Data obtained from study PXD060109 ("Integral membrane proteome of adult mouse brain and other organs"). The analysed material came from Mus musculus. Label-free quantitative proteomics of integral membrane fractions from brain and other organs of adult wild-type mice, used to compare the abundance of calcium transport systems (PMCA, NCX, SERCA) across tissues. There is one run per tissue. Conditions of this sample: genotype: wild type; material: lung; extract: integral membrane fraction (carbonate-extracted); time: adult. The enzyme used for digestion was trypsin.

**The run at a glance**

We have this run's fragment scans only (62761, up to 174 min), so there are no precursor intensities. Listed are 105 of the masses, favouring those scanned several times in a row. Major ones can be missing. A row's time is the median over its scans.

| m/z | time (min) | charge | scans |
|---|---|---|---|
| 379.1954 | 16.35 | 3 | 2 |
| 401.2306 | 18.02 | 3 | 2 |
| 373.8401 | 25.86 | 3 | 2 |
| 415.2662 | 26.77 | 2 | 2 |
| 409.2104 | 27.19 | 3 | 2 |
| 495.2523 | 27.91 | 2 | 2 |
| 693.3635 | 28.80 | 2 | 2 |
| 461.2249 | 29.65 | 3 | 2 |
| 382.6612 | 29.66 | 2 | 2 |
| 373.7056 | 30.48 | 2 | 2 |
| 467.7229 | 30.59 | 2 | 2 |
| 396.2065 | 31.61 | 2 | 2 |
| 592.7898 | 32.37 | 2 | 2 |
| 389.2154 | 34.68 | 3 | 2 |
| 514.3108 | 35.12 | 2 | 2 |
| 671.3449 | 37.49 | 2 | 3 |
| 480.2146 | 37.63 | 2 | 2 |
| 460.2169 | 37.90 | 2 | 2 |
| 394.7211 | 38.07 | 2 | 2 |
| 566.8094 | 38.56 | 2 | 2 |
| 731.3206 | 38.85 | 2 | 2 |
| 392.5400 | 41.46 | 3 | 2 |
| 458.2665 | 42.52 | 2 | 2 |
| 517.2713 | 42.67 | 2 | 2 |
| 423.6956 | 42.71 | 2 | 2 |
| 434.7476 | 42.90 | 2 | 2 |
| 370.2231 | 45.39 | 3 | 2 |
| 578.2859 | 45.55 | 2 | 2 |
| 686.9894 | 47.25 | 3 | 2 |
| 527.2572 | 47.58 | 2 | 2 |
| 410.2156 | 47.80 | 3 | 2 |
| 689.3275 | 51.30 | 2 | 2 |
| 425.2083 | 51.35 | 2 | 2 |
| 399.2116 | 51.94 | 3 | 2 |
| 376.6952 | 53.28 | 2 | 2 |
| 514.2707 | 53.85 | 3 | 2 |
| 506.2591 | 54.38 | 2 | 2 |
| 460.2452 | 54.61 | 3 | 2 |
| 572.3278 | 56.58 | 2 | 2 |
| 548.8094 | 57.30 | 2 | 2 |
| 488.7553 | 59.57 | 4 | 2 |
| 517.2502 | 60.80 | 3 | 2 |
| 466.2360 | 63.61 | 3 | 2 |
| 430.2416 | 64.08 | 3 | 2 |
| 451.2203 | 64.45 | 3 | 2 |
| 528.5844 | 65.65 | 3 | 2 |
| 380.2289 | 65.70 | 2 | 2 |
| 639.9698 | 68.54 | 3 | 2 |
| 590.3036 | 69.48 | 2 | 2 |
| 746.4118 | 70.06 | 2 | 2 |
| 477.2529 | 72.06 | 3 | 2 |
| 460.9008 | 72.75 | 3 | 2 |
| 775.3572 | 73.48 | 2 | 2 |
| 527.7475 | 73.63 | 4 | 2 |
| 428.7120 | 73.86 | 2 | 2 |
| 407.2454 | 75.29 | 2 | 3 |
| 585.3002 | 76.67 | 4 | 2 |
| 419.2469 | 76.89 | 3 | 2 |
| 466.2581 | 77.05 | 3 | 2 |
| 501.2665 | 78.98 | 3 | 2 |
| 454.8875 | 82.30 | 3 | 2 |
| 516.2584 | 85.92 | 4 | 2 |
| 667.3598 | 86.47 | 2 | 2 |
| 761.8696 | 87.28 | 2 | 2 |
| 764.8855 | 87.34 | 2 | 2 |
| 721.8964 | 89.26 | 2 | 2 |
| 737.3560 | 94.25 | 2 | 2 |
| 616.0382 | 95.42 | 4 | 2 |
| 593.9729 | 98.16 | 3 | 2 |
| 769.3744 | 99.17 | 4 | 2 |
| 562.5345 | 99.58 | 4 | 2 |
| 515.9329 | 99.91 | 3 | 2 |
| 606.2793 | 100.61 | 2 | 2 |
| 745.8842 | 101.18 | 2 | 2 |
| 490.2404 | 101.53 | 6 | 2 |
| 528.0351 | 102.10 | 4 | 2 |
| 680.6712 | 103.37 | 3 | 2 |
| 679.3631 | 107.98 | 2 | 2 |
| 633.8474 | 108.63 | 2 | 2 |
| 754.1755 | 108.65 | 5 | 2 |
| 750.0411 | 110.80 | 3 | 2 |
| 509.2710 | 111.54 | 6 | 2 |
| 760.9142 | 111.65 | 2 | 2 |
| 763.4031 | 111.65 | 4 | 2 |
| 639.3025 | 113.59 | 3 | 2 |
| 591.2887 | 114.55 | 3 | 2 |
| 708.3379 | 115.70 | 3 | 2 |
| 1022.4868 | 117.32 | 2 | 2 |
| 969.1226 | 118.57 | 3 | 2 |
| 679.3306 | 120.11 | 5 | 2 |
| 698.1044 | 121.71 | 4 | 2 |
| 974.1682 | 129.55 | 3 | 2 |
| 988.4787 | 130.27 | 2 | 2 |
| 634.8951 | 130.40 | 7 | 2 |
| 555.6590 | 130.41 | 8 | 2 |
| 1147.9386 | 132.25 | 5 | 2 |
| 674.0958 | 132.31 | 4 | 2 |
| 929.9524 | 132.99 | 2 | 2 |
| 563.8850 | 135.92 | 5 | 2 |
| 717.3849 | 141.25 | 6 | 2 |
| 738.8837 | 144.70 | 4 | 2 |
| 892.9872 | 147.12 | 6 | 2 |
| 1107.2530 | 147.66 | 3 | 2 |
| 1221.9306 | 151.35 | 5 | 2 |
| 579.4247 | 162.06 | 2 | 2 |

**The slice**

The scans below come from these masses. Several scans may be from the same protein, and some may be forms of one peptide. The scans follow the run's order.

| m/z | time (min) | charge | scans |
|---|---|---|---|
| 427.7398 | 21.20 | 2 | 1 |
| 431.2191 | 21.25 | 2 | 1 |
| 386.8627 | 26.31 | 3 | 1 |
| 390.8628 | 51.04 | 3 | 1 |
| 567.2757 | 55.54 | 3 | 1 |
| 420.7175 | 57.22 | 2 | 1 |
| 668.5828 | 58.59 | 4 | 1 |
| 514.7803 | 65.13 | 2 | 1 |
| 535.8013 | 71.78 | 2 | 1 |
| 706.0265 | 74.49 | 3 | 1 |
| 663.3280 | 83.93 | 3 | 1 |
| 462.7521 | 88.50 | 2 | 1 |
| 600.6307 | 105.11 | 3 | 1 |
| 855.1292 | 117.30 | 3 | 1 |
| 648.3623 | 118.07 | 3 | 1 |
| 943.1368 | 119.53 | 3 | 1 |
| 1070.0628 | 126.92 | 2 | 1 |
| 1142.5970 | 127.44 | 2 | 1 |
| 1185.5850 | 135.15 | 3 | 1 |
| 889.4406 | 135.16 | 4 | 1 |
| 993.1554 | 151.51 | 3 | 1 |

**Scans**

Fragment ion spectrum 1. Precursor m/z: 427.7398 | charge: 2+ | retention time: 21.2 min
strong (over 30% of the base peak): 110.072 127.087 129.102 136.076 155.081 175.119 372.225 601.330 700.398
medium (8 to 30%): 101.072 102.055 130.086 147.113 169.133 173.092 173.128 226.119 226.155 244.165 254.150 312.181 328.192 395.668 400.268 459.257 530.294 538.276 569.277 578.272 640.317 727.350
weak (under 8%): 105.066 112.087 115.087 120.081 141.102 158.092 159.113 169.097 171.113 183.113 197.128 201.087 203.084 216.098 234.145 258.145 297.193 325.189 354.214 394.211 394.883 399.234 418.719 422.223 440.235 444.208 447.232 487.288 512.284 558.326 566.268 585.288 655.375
Fragment matches: immonium Q 101.072, a2+ 127.087, y1-H2O+ 129.102, y1-NH3+ 130.086, y1+ 147.113, b2+ 155.081, PV-CO internal 169.133, VA internal 171.113, PV internal 197.128, PQ internal 226.119, a3+ 226.155, b3+ 254.150, y2-NH3+ 258.145, a4+ 297.193, b4+ 325.189, y3-H2O+ 354.214, y3+ 372.225, y8++ 399.234, y4+ 459.257, y5-H2O+ 512.284, y5+ 530.294, y6+ 601.330, y7+ 700.398
Interpretation: GPVAASPQK (prob. 99%)
Probable second peptide in the scan: KAEDLSAEQHR (3+, m/z 428.55): y1+ 175.119, y2+ 312.181, y3+ 440.235, b4+ 444.208, y4+ 569.277, y5+ 640.317, y6+ 727.350

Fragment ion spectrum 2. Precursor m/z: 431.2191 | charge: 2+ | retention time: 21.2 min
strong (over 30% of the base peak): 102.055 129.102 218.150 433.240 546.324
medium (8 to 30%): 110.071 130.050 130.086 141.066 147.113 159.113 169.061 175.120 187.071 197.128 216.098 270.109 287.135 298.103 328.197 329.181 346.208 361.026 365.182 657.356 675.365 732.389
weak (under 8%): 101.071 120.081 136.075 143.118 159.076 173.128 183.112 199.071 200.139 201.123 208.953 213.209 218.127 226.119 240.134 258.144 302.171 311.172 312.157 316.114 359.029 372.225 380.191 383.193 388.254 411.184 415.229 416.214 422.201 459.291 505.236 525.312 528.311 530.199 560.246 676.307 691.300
Fragment matches: immonium Q 101.071, a1+ 102.055, y1-H2O+ 129.102, y1-NH3+ 130.086, y1+ 147.113, a2+ 159.076, b2-H2O+ 169.061, b2+ 187.071, y2-H2O+ 200.139, y2-NH3+ 201.123, SQ internal 216.098, y2+ 218.150, SQA internal 287.135, b3-H2O+ 298.103, b3+ 316.114, y3-H2O+ 328.197, y3-NH3+ 329.181, y3+ 346.208, b4-H2O+ 411.184, y4-H2O+ 415.229, y4-NH3+ 416.214, y4+ 433.240, y5-H2O+ 528.311, y5+ 546.324, y6-H2O+ 657.356, y6+ 675.365, y7+ 732.389
Interpretation: EGELSQAK (prob. 99%)

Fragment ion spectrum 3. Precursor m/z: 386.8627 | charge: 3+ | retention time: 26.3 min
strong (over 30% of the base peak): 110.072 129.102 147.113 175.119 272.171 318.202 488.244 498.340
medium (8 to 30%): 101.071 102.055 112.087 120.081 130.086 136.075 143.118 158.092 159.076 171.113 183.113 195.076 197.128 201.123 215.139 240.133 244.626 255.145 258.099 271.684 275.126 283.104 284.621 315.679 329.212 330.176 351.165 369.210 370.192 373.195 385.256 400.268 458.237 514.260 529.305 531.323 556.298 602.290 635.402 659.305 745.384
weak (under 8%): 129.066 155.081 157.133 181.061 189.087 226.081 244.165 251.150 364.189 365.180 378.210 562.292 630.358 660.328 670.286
Fragment matches: a1+ 102.055, immonium R-NH3 112.087, y1-NH3+ 158.092, y1+ 175.119, b2-H2O+ 226.081, y2-NH3+ 255.145, y2+ 272.171, b3-H2O+ 283.104, y5++ 315.679, y6-H2O++ 364.189, y6++ 373.195, y3+ 400.268, y4+ 529.305, y5+ 630.358, y6+ 745.384
Interpretation: ENGIDTEKPR (prob. 99%)

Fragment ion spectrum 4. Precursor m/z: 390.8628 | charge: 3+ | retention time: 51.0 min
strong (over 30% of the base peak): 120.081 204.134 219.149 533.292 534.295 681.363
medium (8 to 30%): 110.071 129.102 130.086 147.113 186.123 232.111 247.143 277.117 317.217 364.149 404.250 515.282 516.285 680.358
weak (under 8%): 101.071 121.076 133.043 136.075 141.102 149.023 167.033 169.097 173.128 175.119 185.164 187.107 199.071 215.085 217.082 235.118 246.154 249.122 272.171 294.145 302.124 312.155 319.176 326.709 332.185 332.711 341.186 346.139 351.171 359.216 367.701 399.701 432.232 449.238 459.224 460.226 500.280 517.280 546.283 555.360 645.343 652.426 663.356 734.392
Fragment matches: immonium H 110.071, a1+ 133.043, y1+ 175.119, a2+ 232.111, y5-CH4SO++ 319.176, y5++ 351.171, y6-CH4SO++ 367.701, y6++ 399.701, y4-CH4SO+ 500.280, y6-CH4SO+ 734.392
Interpretation: C[+57.0215]VLPHM[+15.9949]IER (prob. 55%) or ESDPIRGPDGK (prob. 15%)
More than one sequence is compatible with the scan.

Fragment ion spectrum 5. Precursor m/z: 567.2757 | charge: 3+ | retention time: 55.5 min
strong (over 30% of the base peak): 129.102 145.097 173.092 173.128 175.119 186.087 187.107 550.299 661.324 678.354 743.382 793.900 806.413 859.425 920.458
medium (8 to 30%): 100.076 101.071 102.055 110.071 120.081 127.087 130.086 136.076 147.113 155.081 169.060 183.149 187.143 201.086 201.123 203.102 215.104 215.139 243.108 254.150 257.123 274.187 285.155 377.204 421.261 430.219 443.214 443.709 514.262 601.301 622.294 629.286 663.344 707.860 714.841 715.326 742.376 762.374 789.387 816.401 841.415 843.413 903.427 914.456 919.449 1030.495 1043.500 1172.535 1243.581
Fragment matches: immonium Q 101.071, immonium E 102.055, immonium H 110.071, y1-H2O+ 129.102, y1-NH3+ 130.086, a2+ 145.097, y1+ 147.113, b2-H2O+ 155.081, b2+ 173.092, b3-H2O+ 254.150, GQA internal 257.123, VGQ internal 285.155, y3+ 377.204, y4+ 514.262, y11++ 622.294, y5+ 629.286, y13++ 714.841, y6+ 742.376, y7+ 843.413, y8+ 914.456, y9+ 1043.500, y10+ 1172.535, y11+ 1243.581
Interpretation: ATVGQAEEATIDHTEK (prob. 99%)
Probable second peptide in the scan: DVNQQEFVR (2+, m/z 567.78): y1+ 175.119, b2+ 215.104, y2+ 274.187, y4+ 550.299, y5+ 678.354, y6+ 806.413, y7+ 920.458

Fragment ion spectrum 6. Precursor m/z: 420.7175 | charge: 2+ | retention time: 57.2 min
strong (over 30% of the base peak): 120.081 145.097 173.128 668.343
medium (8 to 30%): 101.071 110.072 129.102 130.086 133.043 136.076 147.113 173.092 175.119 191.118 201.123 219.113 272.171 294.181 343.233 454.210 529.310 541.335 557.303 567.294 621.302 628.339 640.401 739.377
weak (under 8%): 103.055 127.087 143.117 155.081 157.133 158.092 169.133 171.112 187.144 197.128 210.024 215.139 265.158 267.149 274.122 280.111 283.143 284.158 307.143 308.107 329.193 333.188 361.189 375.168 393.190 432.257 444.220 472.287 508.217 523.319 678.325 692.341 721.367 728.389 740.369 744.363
Fragment matches: immonium F 120.081, y1-H2O+ 129.102, y1-NH3+ 130.086, immonium C(cam) 133.043, a2+ 145.097, y1+ 147.113, b2-H2O+ 155.081, b2+ 173.092, TL-CO internal 187.144, TL-H2O internal 197.128, TL internal 215.139, LC[+57.0215] internal 274.122, C[+57.0215]F-CO internal 280.111, y2+ 294.181, C[+57.0215]F internal 308.107, y6-H2O++ 361.189, TLC[+57.0215] internal 375.168, y3+ 454.210, y4+ 567.294, y5+ 668.343, y6-H2O+ 721.367, y6+ 739.377
Interpretation: TATLC[+57.0215]FK (prob. 99%)

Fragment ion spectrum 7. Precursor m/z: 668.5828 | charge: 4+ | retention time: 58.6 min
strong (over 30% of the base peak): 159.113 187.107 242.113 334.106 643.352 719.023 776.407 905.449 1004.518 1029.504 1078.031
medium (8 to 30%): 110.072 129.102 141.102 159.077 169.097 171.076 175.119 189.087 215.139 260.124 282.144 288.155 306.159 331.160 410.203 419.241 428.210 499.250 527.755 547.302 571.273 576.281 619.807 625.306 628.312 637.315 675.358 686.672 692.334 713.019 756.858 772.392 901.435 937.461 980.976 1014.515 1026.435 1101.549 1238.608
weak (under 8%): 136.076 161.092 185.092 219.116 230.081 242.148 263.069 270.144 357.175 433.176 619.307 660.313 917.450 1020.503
Fragment matches: immonium H 110.072, SA internal 159.077, a2+ 159.113, TS-CO internal 161.092, b2-H2O+ 169.097, TS-H2O internal 171.076, y1+ 175.119, PS internal 185.092, b2+ 187.107, TS internal 189.087, TSA-H2O internal 242.113, TSA internal 260.124, b3-H2O+ 270.144, PPS internal 282.144, b3+ 288.155, TSAA internal 331.160, b4-H2O+ 357.175, b5-H2O+ 428.210, b6-H2O+ 499.250, y11++ 619.807, y17+++ 625.306, y6+ 643.352, y19+++ 686.672, y20+++ 719.023, y7+ 772.392, y8+ 901.435, y17++ 937.461, y18++ 980.976, y9+ 1014.515, y19-H2O++ 1020.503, y19++ 1029.504, y20++ 1078.031, y10+ 1101.549, y11+ 1238.608
Interpretation: SVTSAAPPSPATTHQHSLEEPSNGIR (prob. 99%)
Probable second peptide in the scan: ADM[+15.9949]VETQQLMR (2+, m/z 669.31): y2+ 306.159, b3+ 334.106, y3+ 419.241, b4+ 433.176, y4+ 547.302, y5+ 675.358, y6+ 776.407, y7+ 905.449, y8+ 1004.518

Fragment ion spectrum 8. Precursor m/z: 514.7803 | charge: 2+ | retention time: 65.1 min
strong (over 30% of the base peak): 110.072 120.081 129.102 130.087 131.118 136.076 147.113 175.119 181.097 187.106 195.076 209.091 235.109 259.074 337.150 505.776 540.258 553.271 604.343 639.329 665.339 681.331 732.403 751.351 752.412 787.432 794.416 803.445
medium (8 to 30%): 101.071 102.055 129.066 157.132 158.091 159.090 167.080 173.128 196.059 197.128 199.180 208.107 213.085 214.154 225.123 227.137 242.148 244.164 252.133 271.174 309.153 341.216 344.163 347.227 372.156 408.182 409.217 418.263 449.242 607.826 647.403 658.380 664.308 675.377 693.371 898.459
Fragment matches: a1+ 101.071, y1-H2O+ 129.102, y1-NH3+ 130.087, y1+ 147.113, immonium W 159.090, b2-H2O+ 208.107, b2-NH3+ 209.091, b4-NH3+ 337.150, y3+ 347.227, b5-NH3+ 408.182, y4+ 418.263, parent-H2O++ 505.776, y5+ 604.343, b7-H2O+ 664.308, y6+ 675.377, y7+ 732.403, b8-H2O+ 751.351, y8+ 803.445
Interpretation: QPAGAWASIK (prob. 99%)

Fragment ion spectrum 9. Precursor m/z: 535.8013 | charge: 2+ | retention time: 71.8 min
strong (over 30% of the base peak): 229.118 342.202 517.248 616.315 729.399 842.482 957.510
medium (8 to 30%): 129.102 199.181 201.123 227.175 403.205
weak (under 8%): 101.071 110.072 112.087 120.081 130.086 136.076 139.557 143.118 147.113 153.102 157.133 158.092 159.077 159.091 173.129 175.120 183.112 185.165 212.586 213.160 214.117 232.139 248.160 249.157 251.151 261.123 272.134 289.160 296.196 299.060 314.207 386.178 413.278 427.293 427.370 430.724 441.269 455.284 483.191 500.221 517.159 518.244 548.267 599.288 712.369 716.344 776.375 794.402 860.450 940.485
Fragment matches: immonium R-NH3 112.087, y1-NH3+ 158.092, y1+ 175.120, LV-CO internal 185.165, IL-CO internal 199.181, a2+ 201.123, LV internal 213.160, VN internal 214.117, IL internal 227.175, b2+ 229.118, y2+ 232.139, y3-NH3+ 272.134, y3+ 289.160, a3+ 314.207, b3+ 342.202, y4-NH3+ 386.178, y4+ 403.205, a4+ 427.293, DILV internal 441.269, b4+ 455.284, y5-NH3+ 500.221, y5+ 517.248, y6-NH3+ 599.288, y6+ 616.315, y7-NH3+ 712.369, y7+ 729.399, y8+ 842.482, y9-NH3+ 940.485, y9+ 957.510
Interpretation: IDILVNNGGR (prob. 99%)

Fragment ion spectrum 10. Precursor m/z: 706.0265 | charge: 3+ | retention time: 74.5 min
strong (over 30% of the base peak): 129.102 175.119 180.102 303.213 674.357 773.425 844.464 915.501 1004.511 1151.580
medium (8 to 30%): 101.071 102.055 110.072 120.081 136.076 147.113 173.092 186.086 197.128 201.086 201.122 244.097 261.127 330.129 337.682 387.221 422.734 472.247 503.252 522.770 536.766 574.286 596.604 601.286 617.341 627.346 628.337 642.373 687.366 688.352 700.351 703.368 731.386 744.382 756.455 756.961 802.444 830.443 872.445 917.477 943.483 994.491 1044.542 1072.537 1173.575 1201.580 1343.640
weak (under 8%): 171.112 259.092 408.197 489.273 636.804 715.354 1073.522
Fragment matches: immonium Q 101.071, immonium E 102.055, LG internal 171.112, TA internal 173.092, y1+ 175.119, GQ internal 186.086, AE internal 201.086, EE internal 259.092, y2+ 303.213, AEE internal 330.129, y6++ 337.682, y7++ 387.221, y8++ 422.734, b10++ 472.247, y4+ 489.273, b5+ 503.252, y10++ 522.770, b11++ 536.766, b6+ 574.286, b12++ 601.286, y5+ 617.341, b13++ 636.804, y6+ 674.357, b7+ 687.366, parent-NH3+++ 700.351, y14++ 715.354, b8+ 744.382, y7+ 773.425, y8+ 844.464, b9+ 872.445, y9+ 915.501, b10+ 943.483, y20++ 994.491, y10+ 1044.542, b11+ 1072.537, y11+ 1173.575, b12+ 1201.580, b14+ 1343.640
Interpretation: KSGETALGQAEEAAVGQADKR (prob. 99%)

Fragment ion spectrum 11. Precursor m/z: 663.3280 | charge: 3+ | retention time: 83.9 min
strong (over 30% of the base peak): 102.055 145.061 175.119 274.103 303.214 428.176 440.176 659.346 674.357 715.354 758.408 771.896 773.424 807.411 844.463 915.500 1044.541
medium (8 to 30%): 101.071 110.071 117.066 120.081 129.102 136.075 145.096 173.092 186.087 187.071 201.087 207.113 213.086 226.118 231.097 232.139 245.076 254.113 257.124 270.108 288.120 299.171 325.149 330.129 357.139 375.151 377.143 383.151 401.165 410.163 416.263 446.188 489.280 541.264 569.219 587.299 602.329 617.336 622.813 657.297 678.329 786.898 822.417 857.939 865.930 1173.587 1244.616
Relative to scan 10, this peptide measures about 128.10 Da lighter. Shared peaks include that scan's y5+, y6+, y7+, y8+, y9+, y10+, y11+ and y14++. Shifted by that mass: scan 10's b5+ to 375.151 (b4+ here), b6+ to 446.188 (b5+ here).
Fragment matches: immonium Q 101.071, immonium E 102.055, a2+ 117.066, b2+ 145.061, TA-CO internal 145.096, TA internal 173.092, y1+ 175.119, GQ internal 186.087, GE internal 187.071, AE internal 201.087, ET-H2O internal 213.086, ET internal 231.097, GQA internal 257.124, GET-H2O internal 270.108, b3+ 274.103, GET internal 288.120, LGQ internal 299.171, y2+ 303.214, AEE internal 330.129, b4-H2O+ 357.139, b4+ 375.151, AEEA internal 401.165, b5-H2O+ 428.176, b5+ 446.188, y4+ 489.280, b6-H2O+ 541.264, y11++ 587.299, y5+ 617.336, y12++ 622.813, y6+ 674.357, y13-NH3++ 678.329, y14++ 715.354, y15++ 771.896, y7+ 773.424, y16++ 807.411, y8+ 844.463, y17++ 857.939, y9+ 915.500, y10+ 1044.541, y11+ 1173.587, y12+ 1244.616
Interpretation: SGETALGQAEEAAVGQADKR (prob. 99%)

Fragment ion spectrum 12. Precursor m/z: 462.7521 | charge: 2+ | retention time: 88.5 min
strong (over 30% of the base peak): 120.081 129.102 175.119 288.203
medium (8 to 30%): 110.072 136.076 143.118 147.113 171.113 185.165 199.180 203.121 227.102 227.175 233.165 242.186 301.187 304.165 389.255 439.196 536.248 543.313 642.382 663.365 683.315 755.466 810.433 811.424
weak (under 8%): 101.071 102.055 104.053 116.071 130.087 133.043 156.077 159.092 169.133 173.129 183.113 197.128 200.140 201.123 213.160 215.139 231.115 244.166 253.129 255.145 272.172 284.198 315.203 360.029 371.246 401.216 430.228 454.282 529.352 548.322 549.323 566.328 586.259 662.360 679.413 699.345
Fragment matches: immonium F 120.081, y1+ 175.119, b2+ 242.186, y2+ 288.203, b3-H2O+ 371.246, b3+ 389.255, y3+ 439.196, y4+ 536.248, y5+ 683.315
Interpretation: LKFPC[+47.9847]LR (prob. 90%)

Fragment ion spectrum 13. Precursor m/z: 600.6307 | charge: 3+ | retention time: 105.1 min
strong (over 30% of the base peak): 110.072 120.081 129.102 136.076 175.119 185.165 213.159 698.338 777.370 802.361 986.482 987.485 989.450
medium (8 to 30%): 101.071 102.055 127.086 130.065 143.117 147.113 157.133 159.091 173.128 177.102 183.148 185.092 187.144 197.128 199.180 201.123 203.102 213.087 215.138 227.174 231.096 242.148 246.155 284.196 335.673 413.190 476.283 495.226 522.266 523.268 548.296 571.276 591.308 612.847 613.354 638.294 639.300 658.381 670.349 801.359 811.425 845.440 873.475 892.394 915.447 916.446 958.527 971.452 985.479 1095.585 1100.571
Fragment matches: a2+ 101.071, immonium E 102.055, immonium H 110.072, immonium F 120.081, immonium W 159.091, y1+ 175.119, b4+ 413.190, y4+ 476.283, y9++ 495.226, y5+ 591.308, b6+ 698.338, y7+ 777.370, b7+ 811.425, y8+ 892.394, y9-H2O+ 971.452, y9+ 989.450
Interpretation: AGFHWVIPDGEDTTVR (prob. 99%)

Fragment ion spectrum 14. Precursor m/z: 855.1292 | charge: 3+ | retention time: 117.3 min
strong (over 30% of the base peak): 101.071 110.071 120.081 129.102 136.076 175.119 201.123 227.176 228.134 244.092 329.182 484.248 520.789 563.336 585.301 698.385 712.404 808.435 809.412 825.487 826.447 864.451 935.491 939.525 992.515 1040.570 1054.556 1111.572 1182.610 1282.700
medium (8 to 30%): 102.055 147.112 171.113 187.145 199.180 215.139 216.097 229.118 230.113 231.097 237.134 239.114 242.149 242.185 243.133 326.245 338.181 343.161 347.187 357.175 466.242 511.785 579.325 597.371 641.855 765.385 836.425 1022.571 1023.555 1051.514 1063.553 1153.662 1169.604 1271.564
Fragment matches: immonium Q 101.071, y1-H2O+ 102.055, immonium H 110.071, VA internal 171.113, TL-CO internal 187.145, DI-CO internal 201.123, TL internal 215.139, NT internal 216.097, NL internal 228.134, DI internal 229.118, y2-H2O+ 230.113, y2-NH3+ 231.097, HV internal 237.134, TH internal 239.114, LQ internal 242.149, b2+ 242.185, LE internal 243.133, QD internal 244.092, y3-H2O+ 329.182, THV internal 338.181, DIN internal 343.161, y3+ 347.187, LQD internal 357.175, y4-H2O+ 466.242, y4+ 484.248, b9-H2O++ 511.785, b9++ 520.789, y5+ 585.301, b5+ 597.371, b11++ 641.855, y6+ 698.385, b6+ 712.404, y7-H2O+ 808.435, y7-NH3+ 809.412, b7+ 825.487, y7+ 826.447, b8+ 939.525, b9-H2O+ 1022.571, b9-NH3+ 1023.555, b9+ 1040.570, y9+ 1054.556, y10+ 1111.572, b10+ 1153.662, y11+ 1182.610, b11+ 1282.700
Interpretation: LKNLQDINTLEVAGDIQLTHVQT (prob. 99%)

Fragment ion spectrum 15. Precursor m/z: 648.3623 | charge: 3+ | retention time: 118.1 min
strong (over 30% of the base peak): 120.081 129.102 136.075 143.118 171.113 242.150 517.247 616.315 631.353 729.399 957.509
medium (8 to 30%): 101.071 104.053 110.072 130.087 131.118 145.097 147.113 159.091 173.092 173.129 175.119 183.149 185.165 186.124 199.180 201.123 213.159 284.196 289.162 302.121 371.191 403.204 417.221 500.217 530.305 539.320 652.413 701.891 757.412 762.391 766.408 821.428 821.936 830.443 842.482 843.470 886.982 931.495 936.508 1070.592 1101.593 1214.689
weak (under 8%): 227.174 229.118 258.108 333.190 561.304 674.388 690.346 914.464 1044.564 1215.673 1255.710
Compared with scan 9, this peptide measures about 872.48 Da heavier. Shared peaks include that scan's y1+, y3+, y4+, y5+, y6+, y7+, y8+ and y9+. Shifted by that mass: that scan's b2+ to 1101.593 (b10+ here).
Fragment matches: immonium Q 101.071, immonium F 120.081, a2+ 143.118, b2+ 171.113, y1+ 175.119, VL-CO internal 185.165, GK internal 186.124, IL-CO internal 199.180, ID-CO internal 201.123, VL internal 213.159, IL internal 227.174, ID internal 229.118, LQ internal 242.150, QE internal 258.108, b3+ 284.196, y3+ 289.162, FGK internal 333.190, LQE internal 371.191, y4+ 403.204, y5-NH3+ 500.217, y5+ 517.247, y6+ 616.315, y13++ 701.891, y7+ 729.399, y14-H2O++ 757.412, y14++ 766.408, y15-NH3++ 821.936, y15++ 830.443, y8+ 842.482, y16++ 886.982, y9+ 957.509, y10+ 1070.592, b10+ 1101.593, y12+ 1255.710
Interpretation: AVLQEFGKIDILVNNGGR (prob. 99%)
Probable second peptide in the scan: IPLSQLLTSDNMTINQR (3+, m/z 648.68): y3+ 417.221, y4+ 530.305, b5+ 539.320, y5+ 631.353, y6+ 762.391

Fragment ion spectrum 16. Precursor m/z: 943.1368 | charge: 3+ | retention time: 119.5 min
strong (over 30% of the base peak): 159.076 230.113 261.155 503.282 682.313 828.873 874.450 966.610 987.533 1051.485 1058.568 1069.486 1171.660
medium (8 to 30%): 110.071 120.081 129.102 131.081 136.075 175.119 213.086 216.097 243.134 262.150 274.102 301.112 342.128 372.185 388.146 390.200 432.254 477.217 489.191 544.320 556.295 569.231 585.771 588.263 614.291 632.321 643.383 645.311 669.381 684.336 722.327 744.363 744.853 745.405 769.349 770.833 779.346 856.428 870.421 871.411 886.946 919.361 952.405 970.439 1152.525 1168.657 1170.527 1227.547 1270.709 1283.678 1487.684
Fragment matches: immonium H 110.071, y1-H2O+ 129.102, y2++ 131.081, b2+ 216.097, IE internal 243.134, y2+ 261.155, SGE internal 274.102, GEN internal 301.112, y3-H2O+ 372.185, SGEN internal 388.146, y3+ 390.200, y4+ 503.282, b5+ 569.231, b11++ 585.771, y5+ 632.321, b6+ 682.313, b14++ 722.327, y6+ 745.405, b7+ 769.349, b15-NH3++ 770.833, b15++ 779.346, b16++ 828.873, y7-H2O+ 856.428, y7+ 874.450, b9-H2O+ 952.405, y8+ 987.533, b10-H2O+ 1051.485, y9+ 1058.568, b10+ 1069.486, b11-H2O+ 1152.525, b11+ 1170.527, y10+ 1171.660, y11+ 1270.709
Interpretation: SQESHISNSVTSGENVIAIELELENK (prob. 99%)

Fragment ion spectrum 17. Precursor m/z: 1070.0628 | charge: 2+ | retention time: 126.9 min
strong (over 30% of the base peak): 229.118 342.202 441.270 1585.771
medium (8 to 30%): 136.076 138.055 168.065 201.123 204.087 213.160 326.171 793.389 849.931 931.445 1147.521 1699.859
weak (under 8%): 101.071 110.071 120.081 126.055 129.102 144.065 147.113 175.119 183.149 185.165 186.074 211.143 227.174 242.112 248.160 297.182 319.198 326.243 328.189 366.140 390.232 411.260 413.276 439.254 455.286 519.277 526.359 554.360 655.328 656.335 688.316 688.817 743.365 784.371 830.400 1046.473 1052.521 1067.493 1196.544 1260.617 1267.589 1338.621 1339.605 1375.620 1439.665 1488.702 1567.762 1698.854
Fragment matches: immonium H 110.071, y1-H2O+ 129.102, y1+ 147.113, LP-CO internal 183.149, LV-CO internal 185.165, a2+ 201.123, LP internal 211.143, LV internal 213.160, IL internal 227.174, b2+ 229.118, y2+ 248.160, y3+ 319.198, PLD internal 326.171, ILV internal 326.243, b3+ 342.202, y4+ 390.232, a4+ 413.276, LPLD internal 439.254, b4+ 441.270, y5+ 519.277, a5+ 526.359, b5+ 554.360, PLDLTD internal 655.328, y6+ 656.335, y13++ 688.316, y13++ iso1 688.817, y7+ 743.365, y15++ 793.389, y8+ 830.400, y16++ 849.931, y9+ 931.445, y10+ 1046.473, y11+ 1147.521, y13+ 1375.620, y15-H2O+ 1567.762, y15+ 1585.771, y16+ 1698.854, y16+ iso1 1699.859
Interpretation: DILVLPLDLTDTSSHEAATK (prob. 99%)

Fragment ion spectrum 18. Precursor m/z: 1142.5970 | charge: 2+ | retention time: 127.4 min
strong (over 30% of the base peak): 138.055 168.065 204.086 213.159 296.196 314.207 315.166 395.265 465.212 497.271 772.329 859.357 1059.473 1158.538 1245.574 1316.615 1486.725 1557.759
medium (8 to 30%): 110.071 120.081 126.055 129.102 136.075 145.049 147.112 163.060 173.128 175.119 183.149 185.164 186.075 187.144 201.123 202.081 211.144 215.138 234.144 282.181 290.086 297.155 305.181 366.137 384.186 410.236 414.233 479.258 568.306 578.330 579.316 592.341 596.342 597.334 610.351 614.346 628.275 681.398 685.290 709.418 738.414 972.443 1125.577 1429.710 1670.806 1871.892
Fragment matches: y1-H2O+ 129.102, immonium Y 136.075, y1+ 147.112, VT-CO internal 173.128, a2+ 185.164, VT internal 201.123, NS internal 202.081, b2+ 213.159, y2+ 234.144, b3-H2O+ 296.196, TVN-H2O internal 297.155, y3+ 305.181, b3+ 314.207, TVN internal 315.166, b4-H2O+ 395.265, VTVN internal 414.233, y4+ 465.212, b6-H2O+ 596.342, b6+ 614.346, y5+ 628.275, y6+ 685.290, b7-H2O+ 709.418, y7+ 772.329, y8+ 859.357, y9+ 972.443, y10+ 1059.473, y11+ 1158.538, y12+ 1245.574, y13+ 1316.615, y14+ 1429.710, y15+ 1486.725, y16+ 1557.759, y19+ 1871.892
Interpretation: IVTVNSIAGIASVSLSSGYC[+57.0215]ASK (prob. 99%)

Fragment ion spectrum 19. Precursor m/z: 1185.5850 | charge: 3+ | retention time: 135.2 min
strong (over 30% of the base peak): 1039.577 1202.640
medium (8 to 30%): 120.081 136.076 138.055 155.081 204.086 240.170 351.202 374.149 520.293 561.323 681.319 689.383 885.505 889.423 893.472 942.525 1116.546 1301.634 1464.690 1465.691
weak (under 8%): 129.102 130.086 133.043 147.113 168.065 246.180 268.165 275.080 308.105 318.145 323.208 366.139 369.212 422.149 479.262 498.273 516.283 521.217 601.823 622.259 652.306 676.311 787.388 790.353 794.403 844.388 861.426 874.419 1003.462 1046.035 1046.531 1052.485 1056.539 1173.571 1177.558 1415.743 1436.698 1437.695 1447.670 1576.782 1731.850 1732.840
Fragment matches: immonium F 120.081, y1-H2O+ 129.102, y1-NH3+ 130.086, immonium C(cam) 133.043, immonium Y 136.076, y1+ 147.113, PG internal 155.081, y2+ 246.180, PGI internal 268.165, C[+57.0215]N internal 275.080, FC[+57.0215] internal 308.105, YPG internal 318.145, PGPV internal 351.202, PGIT internal 369.212, C[+57.0215]NV internal 374.149, FC[+57.0215]N internal 422.149, PGPVQ internal 479.262, PGITF internal 516.283, y10++ 520.293, FC[+57.0215]NV internal 521.217, y5+ 561.323, y11++ 601.823, PGITFC[+57.0215] internal 676.311, y6+ 689.383, b7+ 787.388, b8+ 874.419, y8+ 885.505, y9+ 942.525, b9+ 1003.462, y10+ 1039.577, y19++ 1046.035, y19++ iso1 1046.531, b10+ 1116.546, b11+ 1173.571, y11+ 1202.640, b12+ 1301.634, y13+ 1415.743, a13+ 1436.698, a13+ iso1 1437.695, b13-NH3+ 1447.670, b13+ 1464.690, b13+ iso1 1465.691, b16+ 1731.850, b16+ iso1 1732.840
Interpretation: GFFNALHSELGQYPGITFC[+57.0215]NVYPGPVQSDIVK (prob. 99%)

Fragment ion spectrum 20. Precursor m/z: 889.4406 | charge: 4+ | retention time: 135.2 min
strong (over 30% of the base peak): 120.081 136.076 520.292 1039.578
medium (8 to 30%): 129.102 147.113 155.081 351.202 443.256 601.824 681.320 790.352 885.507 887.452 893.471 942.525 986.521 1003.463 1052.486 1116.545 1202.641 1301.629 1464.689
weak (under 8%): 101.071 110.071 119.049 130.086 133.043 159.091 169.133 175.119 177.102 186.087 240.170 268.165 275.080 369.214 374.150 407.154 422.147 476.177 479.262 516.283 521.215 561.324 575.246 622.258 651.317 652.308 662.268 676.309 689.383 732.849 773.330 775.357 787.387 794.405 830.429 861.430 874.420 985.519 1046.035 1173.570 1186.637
The same neutral mass as scan 19, at another charge and at about the same time. Shared peaks include that scan's y6+, y8+, y9+, y10+, y10++, y11+, y11++ and y19++.
Fragment matches: immonium Q 101.071, immonium H 110.071, immonium F 120.081, y1-H2O+ 129.102, y1-NH3+ 130.086, immonium C(cam) 133.043, immonium Y 136.076, y1+ 147.113, PG internal 155.081, a2+ 177.102, NA internal 186.087, PGI internal 268.165, C[+57.0215]N internal 275.080, PGPV internal 351.202, PGIT internal 369.214, C[+57.0215]NV internal 374.150, FC[+57.0215]N internal 422.147, y8++ 443.256, PGPVQ internal 479.262, PGITF internal 516.283, y10++ 520.292, FC[+57.0215]NV internal 521.215, y5+ 561.324, y11++ 601.824, b12++ 651.317, PGITFC[+57.0215] internal 676.309, y6+ 689.383, b13++ 732.849, b7+ 787.387, b8+ 874.420, y8+ 885.507, y9+ 942.525, b9+ 1003.463, y10+ 1039.578, y19++ 1046.035, b10+ 1116.545, b11+ 1173.570, y11+ 1202.641, b12+ 1301.629, b13+ 1464.689
Interpretation: GFFNALHSELGQYPGITFC[+57.0215]NVYPGPVQSDIVK (prob. 90%)

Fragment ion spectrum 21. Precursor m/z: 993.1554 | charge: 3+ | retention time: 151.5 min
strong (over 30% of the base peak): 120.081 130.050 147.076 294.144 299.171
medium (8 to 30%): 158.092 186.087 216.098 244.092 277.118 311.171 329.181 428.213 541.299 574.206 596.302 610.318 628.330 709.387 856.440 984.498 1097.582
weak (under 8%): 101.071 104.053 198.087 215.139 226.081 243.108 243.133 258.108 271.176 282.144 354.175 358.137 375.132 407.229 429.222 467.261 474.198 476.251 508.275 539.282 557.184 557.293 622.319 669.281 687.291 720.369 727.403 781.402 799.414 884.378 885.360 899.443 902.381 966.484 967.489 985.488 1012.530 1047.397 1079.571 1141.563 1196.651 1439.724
Fragment matches: immonium Q 101.071, immonium M 104.053, immonium F 120.081, y1-NH3+ 130.050, y1+ 147.076, a2+ 158.092, b2+ 186.087, NT-H2O internal 198.087, TL internal 215.139, NT internal 216.098, NE-H2O internal 226.081, NQ internal 243.108, IE internal 243.133, NE internal 244.092, EQ internal 258.108, a3+ 271.176, y2-NH3+ 277.118, b3-NH3+ 282.144, y2+ 294.144, b3+ 299.171, INT-H2O internal 311.171, INT internal 329.181, DNQ internal 358.137, NEM internal 375.132, y3+ 407.229, b4+ 428.213, VNEM internal 474.198, NTLF internal 476.251, y4+ 508.275, b5+ 541.299, b6-H2O+ 610.318, y5+ 622.319, b6+ 628.330, b7-H2O+ 709.387, b7+ 727.403, b8+ 856.440, b9-H2O+ 966.484, b9-H2O+ iso1 967.489, b9+ 984.498, b10-H2O+ 1079.571, b10+ 1097.582, b11+ 1196.651, b13+ 1439.724
Interpretation: NAIELSVEQLVNEMVSEDNQINTLFQ (prob. 99%)

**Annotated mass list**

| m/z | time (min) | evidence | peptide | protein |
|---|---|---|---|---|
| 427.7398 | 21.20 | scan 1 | GPVAASPQK | Akap5 |
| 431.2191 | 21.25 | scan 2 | EGELSQAK | Akap5 |
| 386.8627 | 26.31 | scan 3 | ENGIDTEKPR | Akap5 |
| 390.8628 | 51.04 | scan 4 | C[+57.0215]VLPHM[+15.9949]IER (uncertain) | Dhrs7, if the peptide is right |
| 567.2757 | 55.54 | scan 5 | ATVGQAEEATIDHTEK | Akap5 |
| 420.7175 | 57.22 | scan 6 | TATLC[+57.0215]FK | Akap5 |
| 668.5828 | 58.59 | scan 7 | SVTSAAPPSPATTHQHSLEEPSNGIR | Akap5 |
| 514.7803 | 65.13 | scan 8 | QPAGAWASIK | Akap5 |
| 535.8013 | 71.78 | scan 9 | IDILVNNGGR | Dhrs7 |
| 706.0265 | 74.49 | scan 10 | KSGETALGQAEEAAVGQADKR | Akap5 |
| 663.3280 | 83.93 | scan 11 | SGETALGQAEEAAVGQADKR | Akap5 |
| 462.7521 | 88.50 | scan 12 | LKFPC[+47.9847]LR | Akap5 |
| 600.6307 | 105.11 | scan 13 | AGFHWVIPDGEDTTVR | Dnase1l1 |
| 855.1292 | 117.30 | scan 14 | LKNLQDINTLEVAGDIQLTHVQT | Lgals9 |
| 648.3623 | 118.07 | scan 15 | AVLQEFGKIDILVNNGGR | Dhrs7 |
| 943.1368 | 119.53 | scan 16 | SQESHISNSVTSGENVIAIELELENK | Akap5 |
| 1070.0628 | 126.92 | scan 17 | DILVLPLDLTDTSSHEAATK | Dhrs7 |
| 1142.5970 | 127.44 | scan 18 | IVTVNSIAGIASVSLSSGYC[+57.0215]ASK | Dhrs7 |
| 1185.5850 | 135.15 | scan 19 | GFFNALHSELGQYPGITFC[+57.0215]NVYPGPVQSDIVK | Dhrs7 |
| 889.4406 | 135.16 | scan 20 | GFFNALHSELGQYPGITFC[+57.0215]NVYPGPVQSDIVK | Dhrs7 |
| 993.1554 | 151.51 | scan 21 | NAIELSVEQLVNEMVSEDNQINTLFQ | Akap5 |

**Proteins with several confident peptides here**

- Scans 1, 2, 3, 5, 6, 7, 8, 10, 11, 12, 16 and 21: 12 peptides of A-kinase anchor protein 5 (Akap5, D3YVF0). These scans cover residues 17-25, 32-38, 72-81, 119-125, 187-212, 254-279, 298-318, 369-376, 378-393, 637-646 and 720-745 of its 745 residues.
- Scans 9, 15, 17, 18, 19 and 20: 5 peptides of Dehydrogenase/reductase SDR family member 7 (Dhrs7, Q9CXR1). These scans cover residues 104-141, 185-207 and 212-243 of its 338 residues. Scan 4 may belong here too.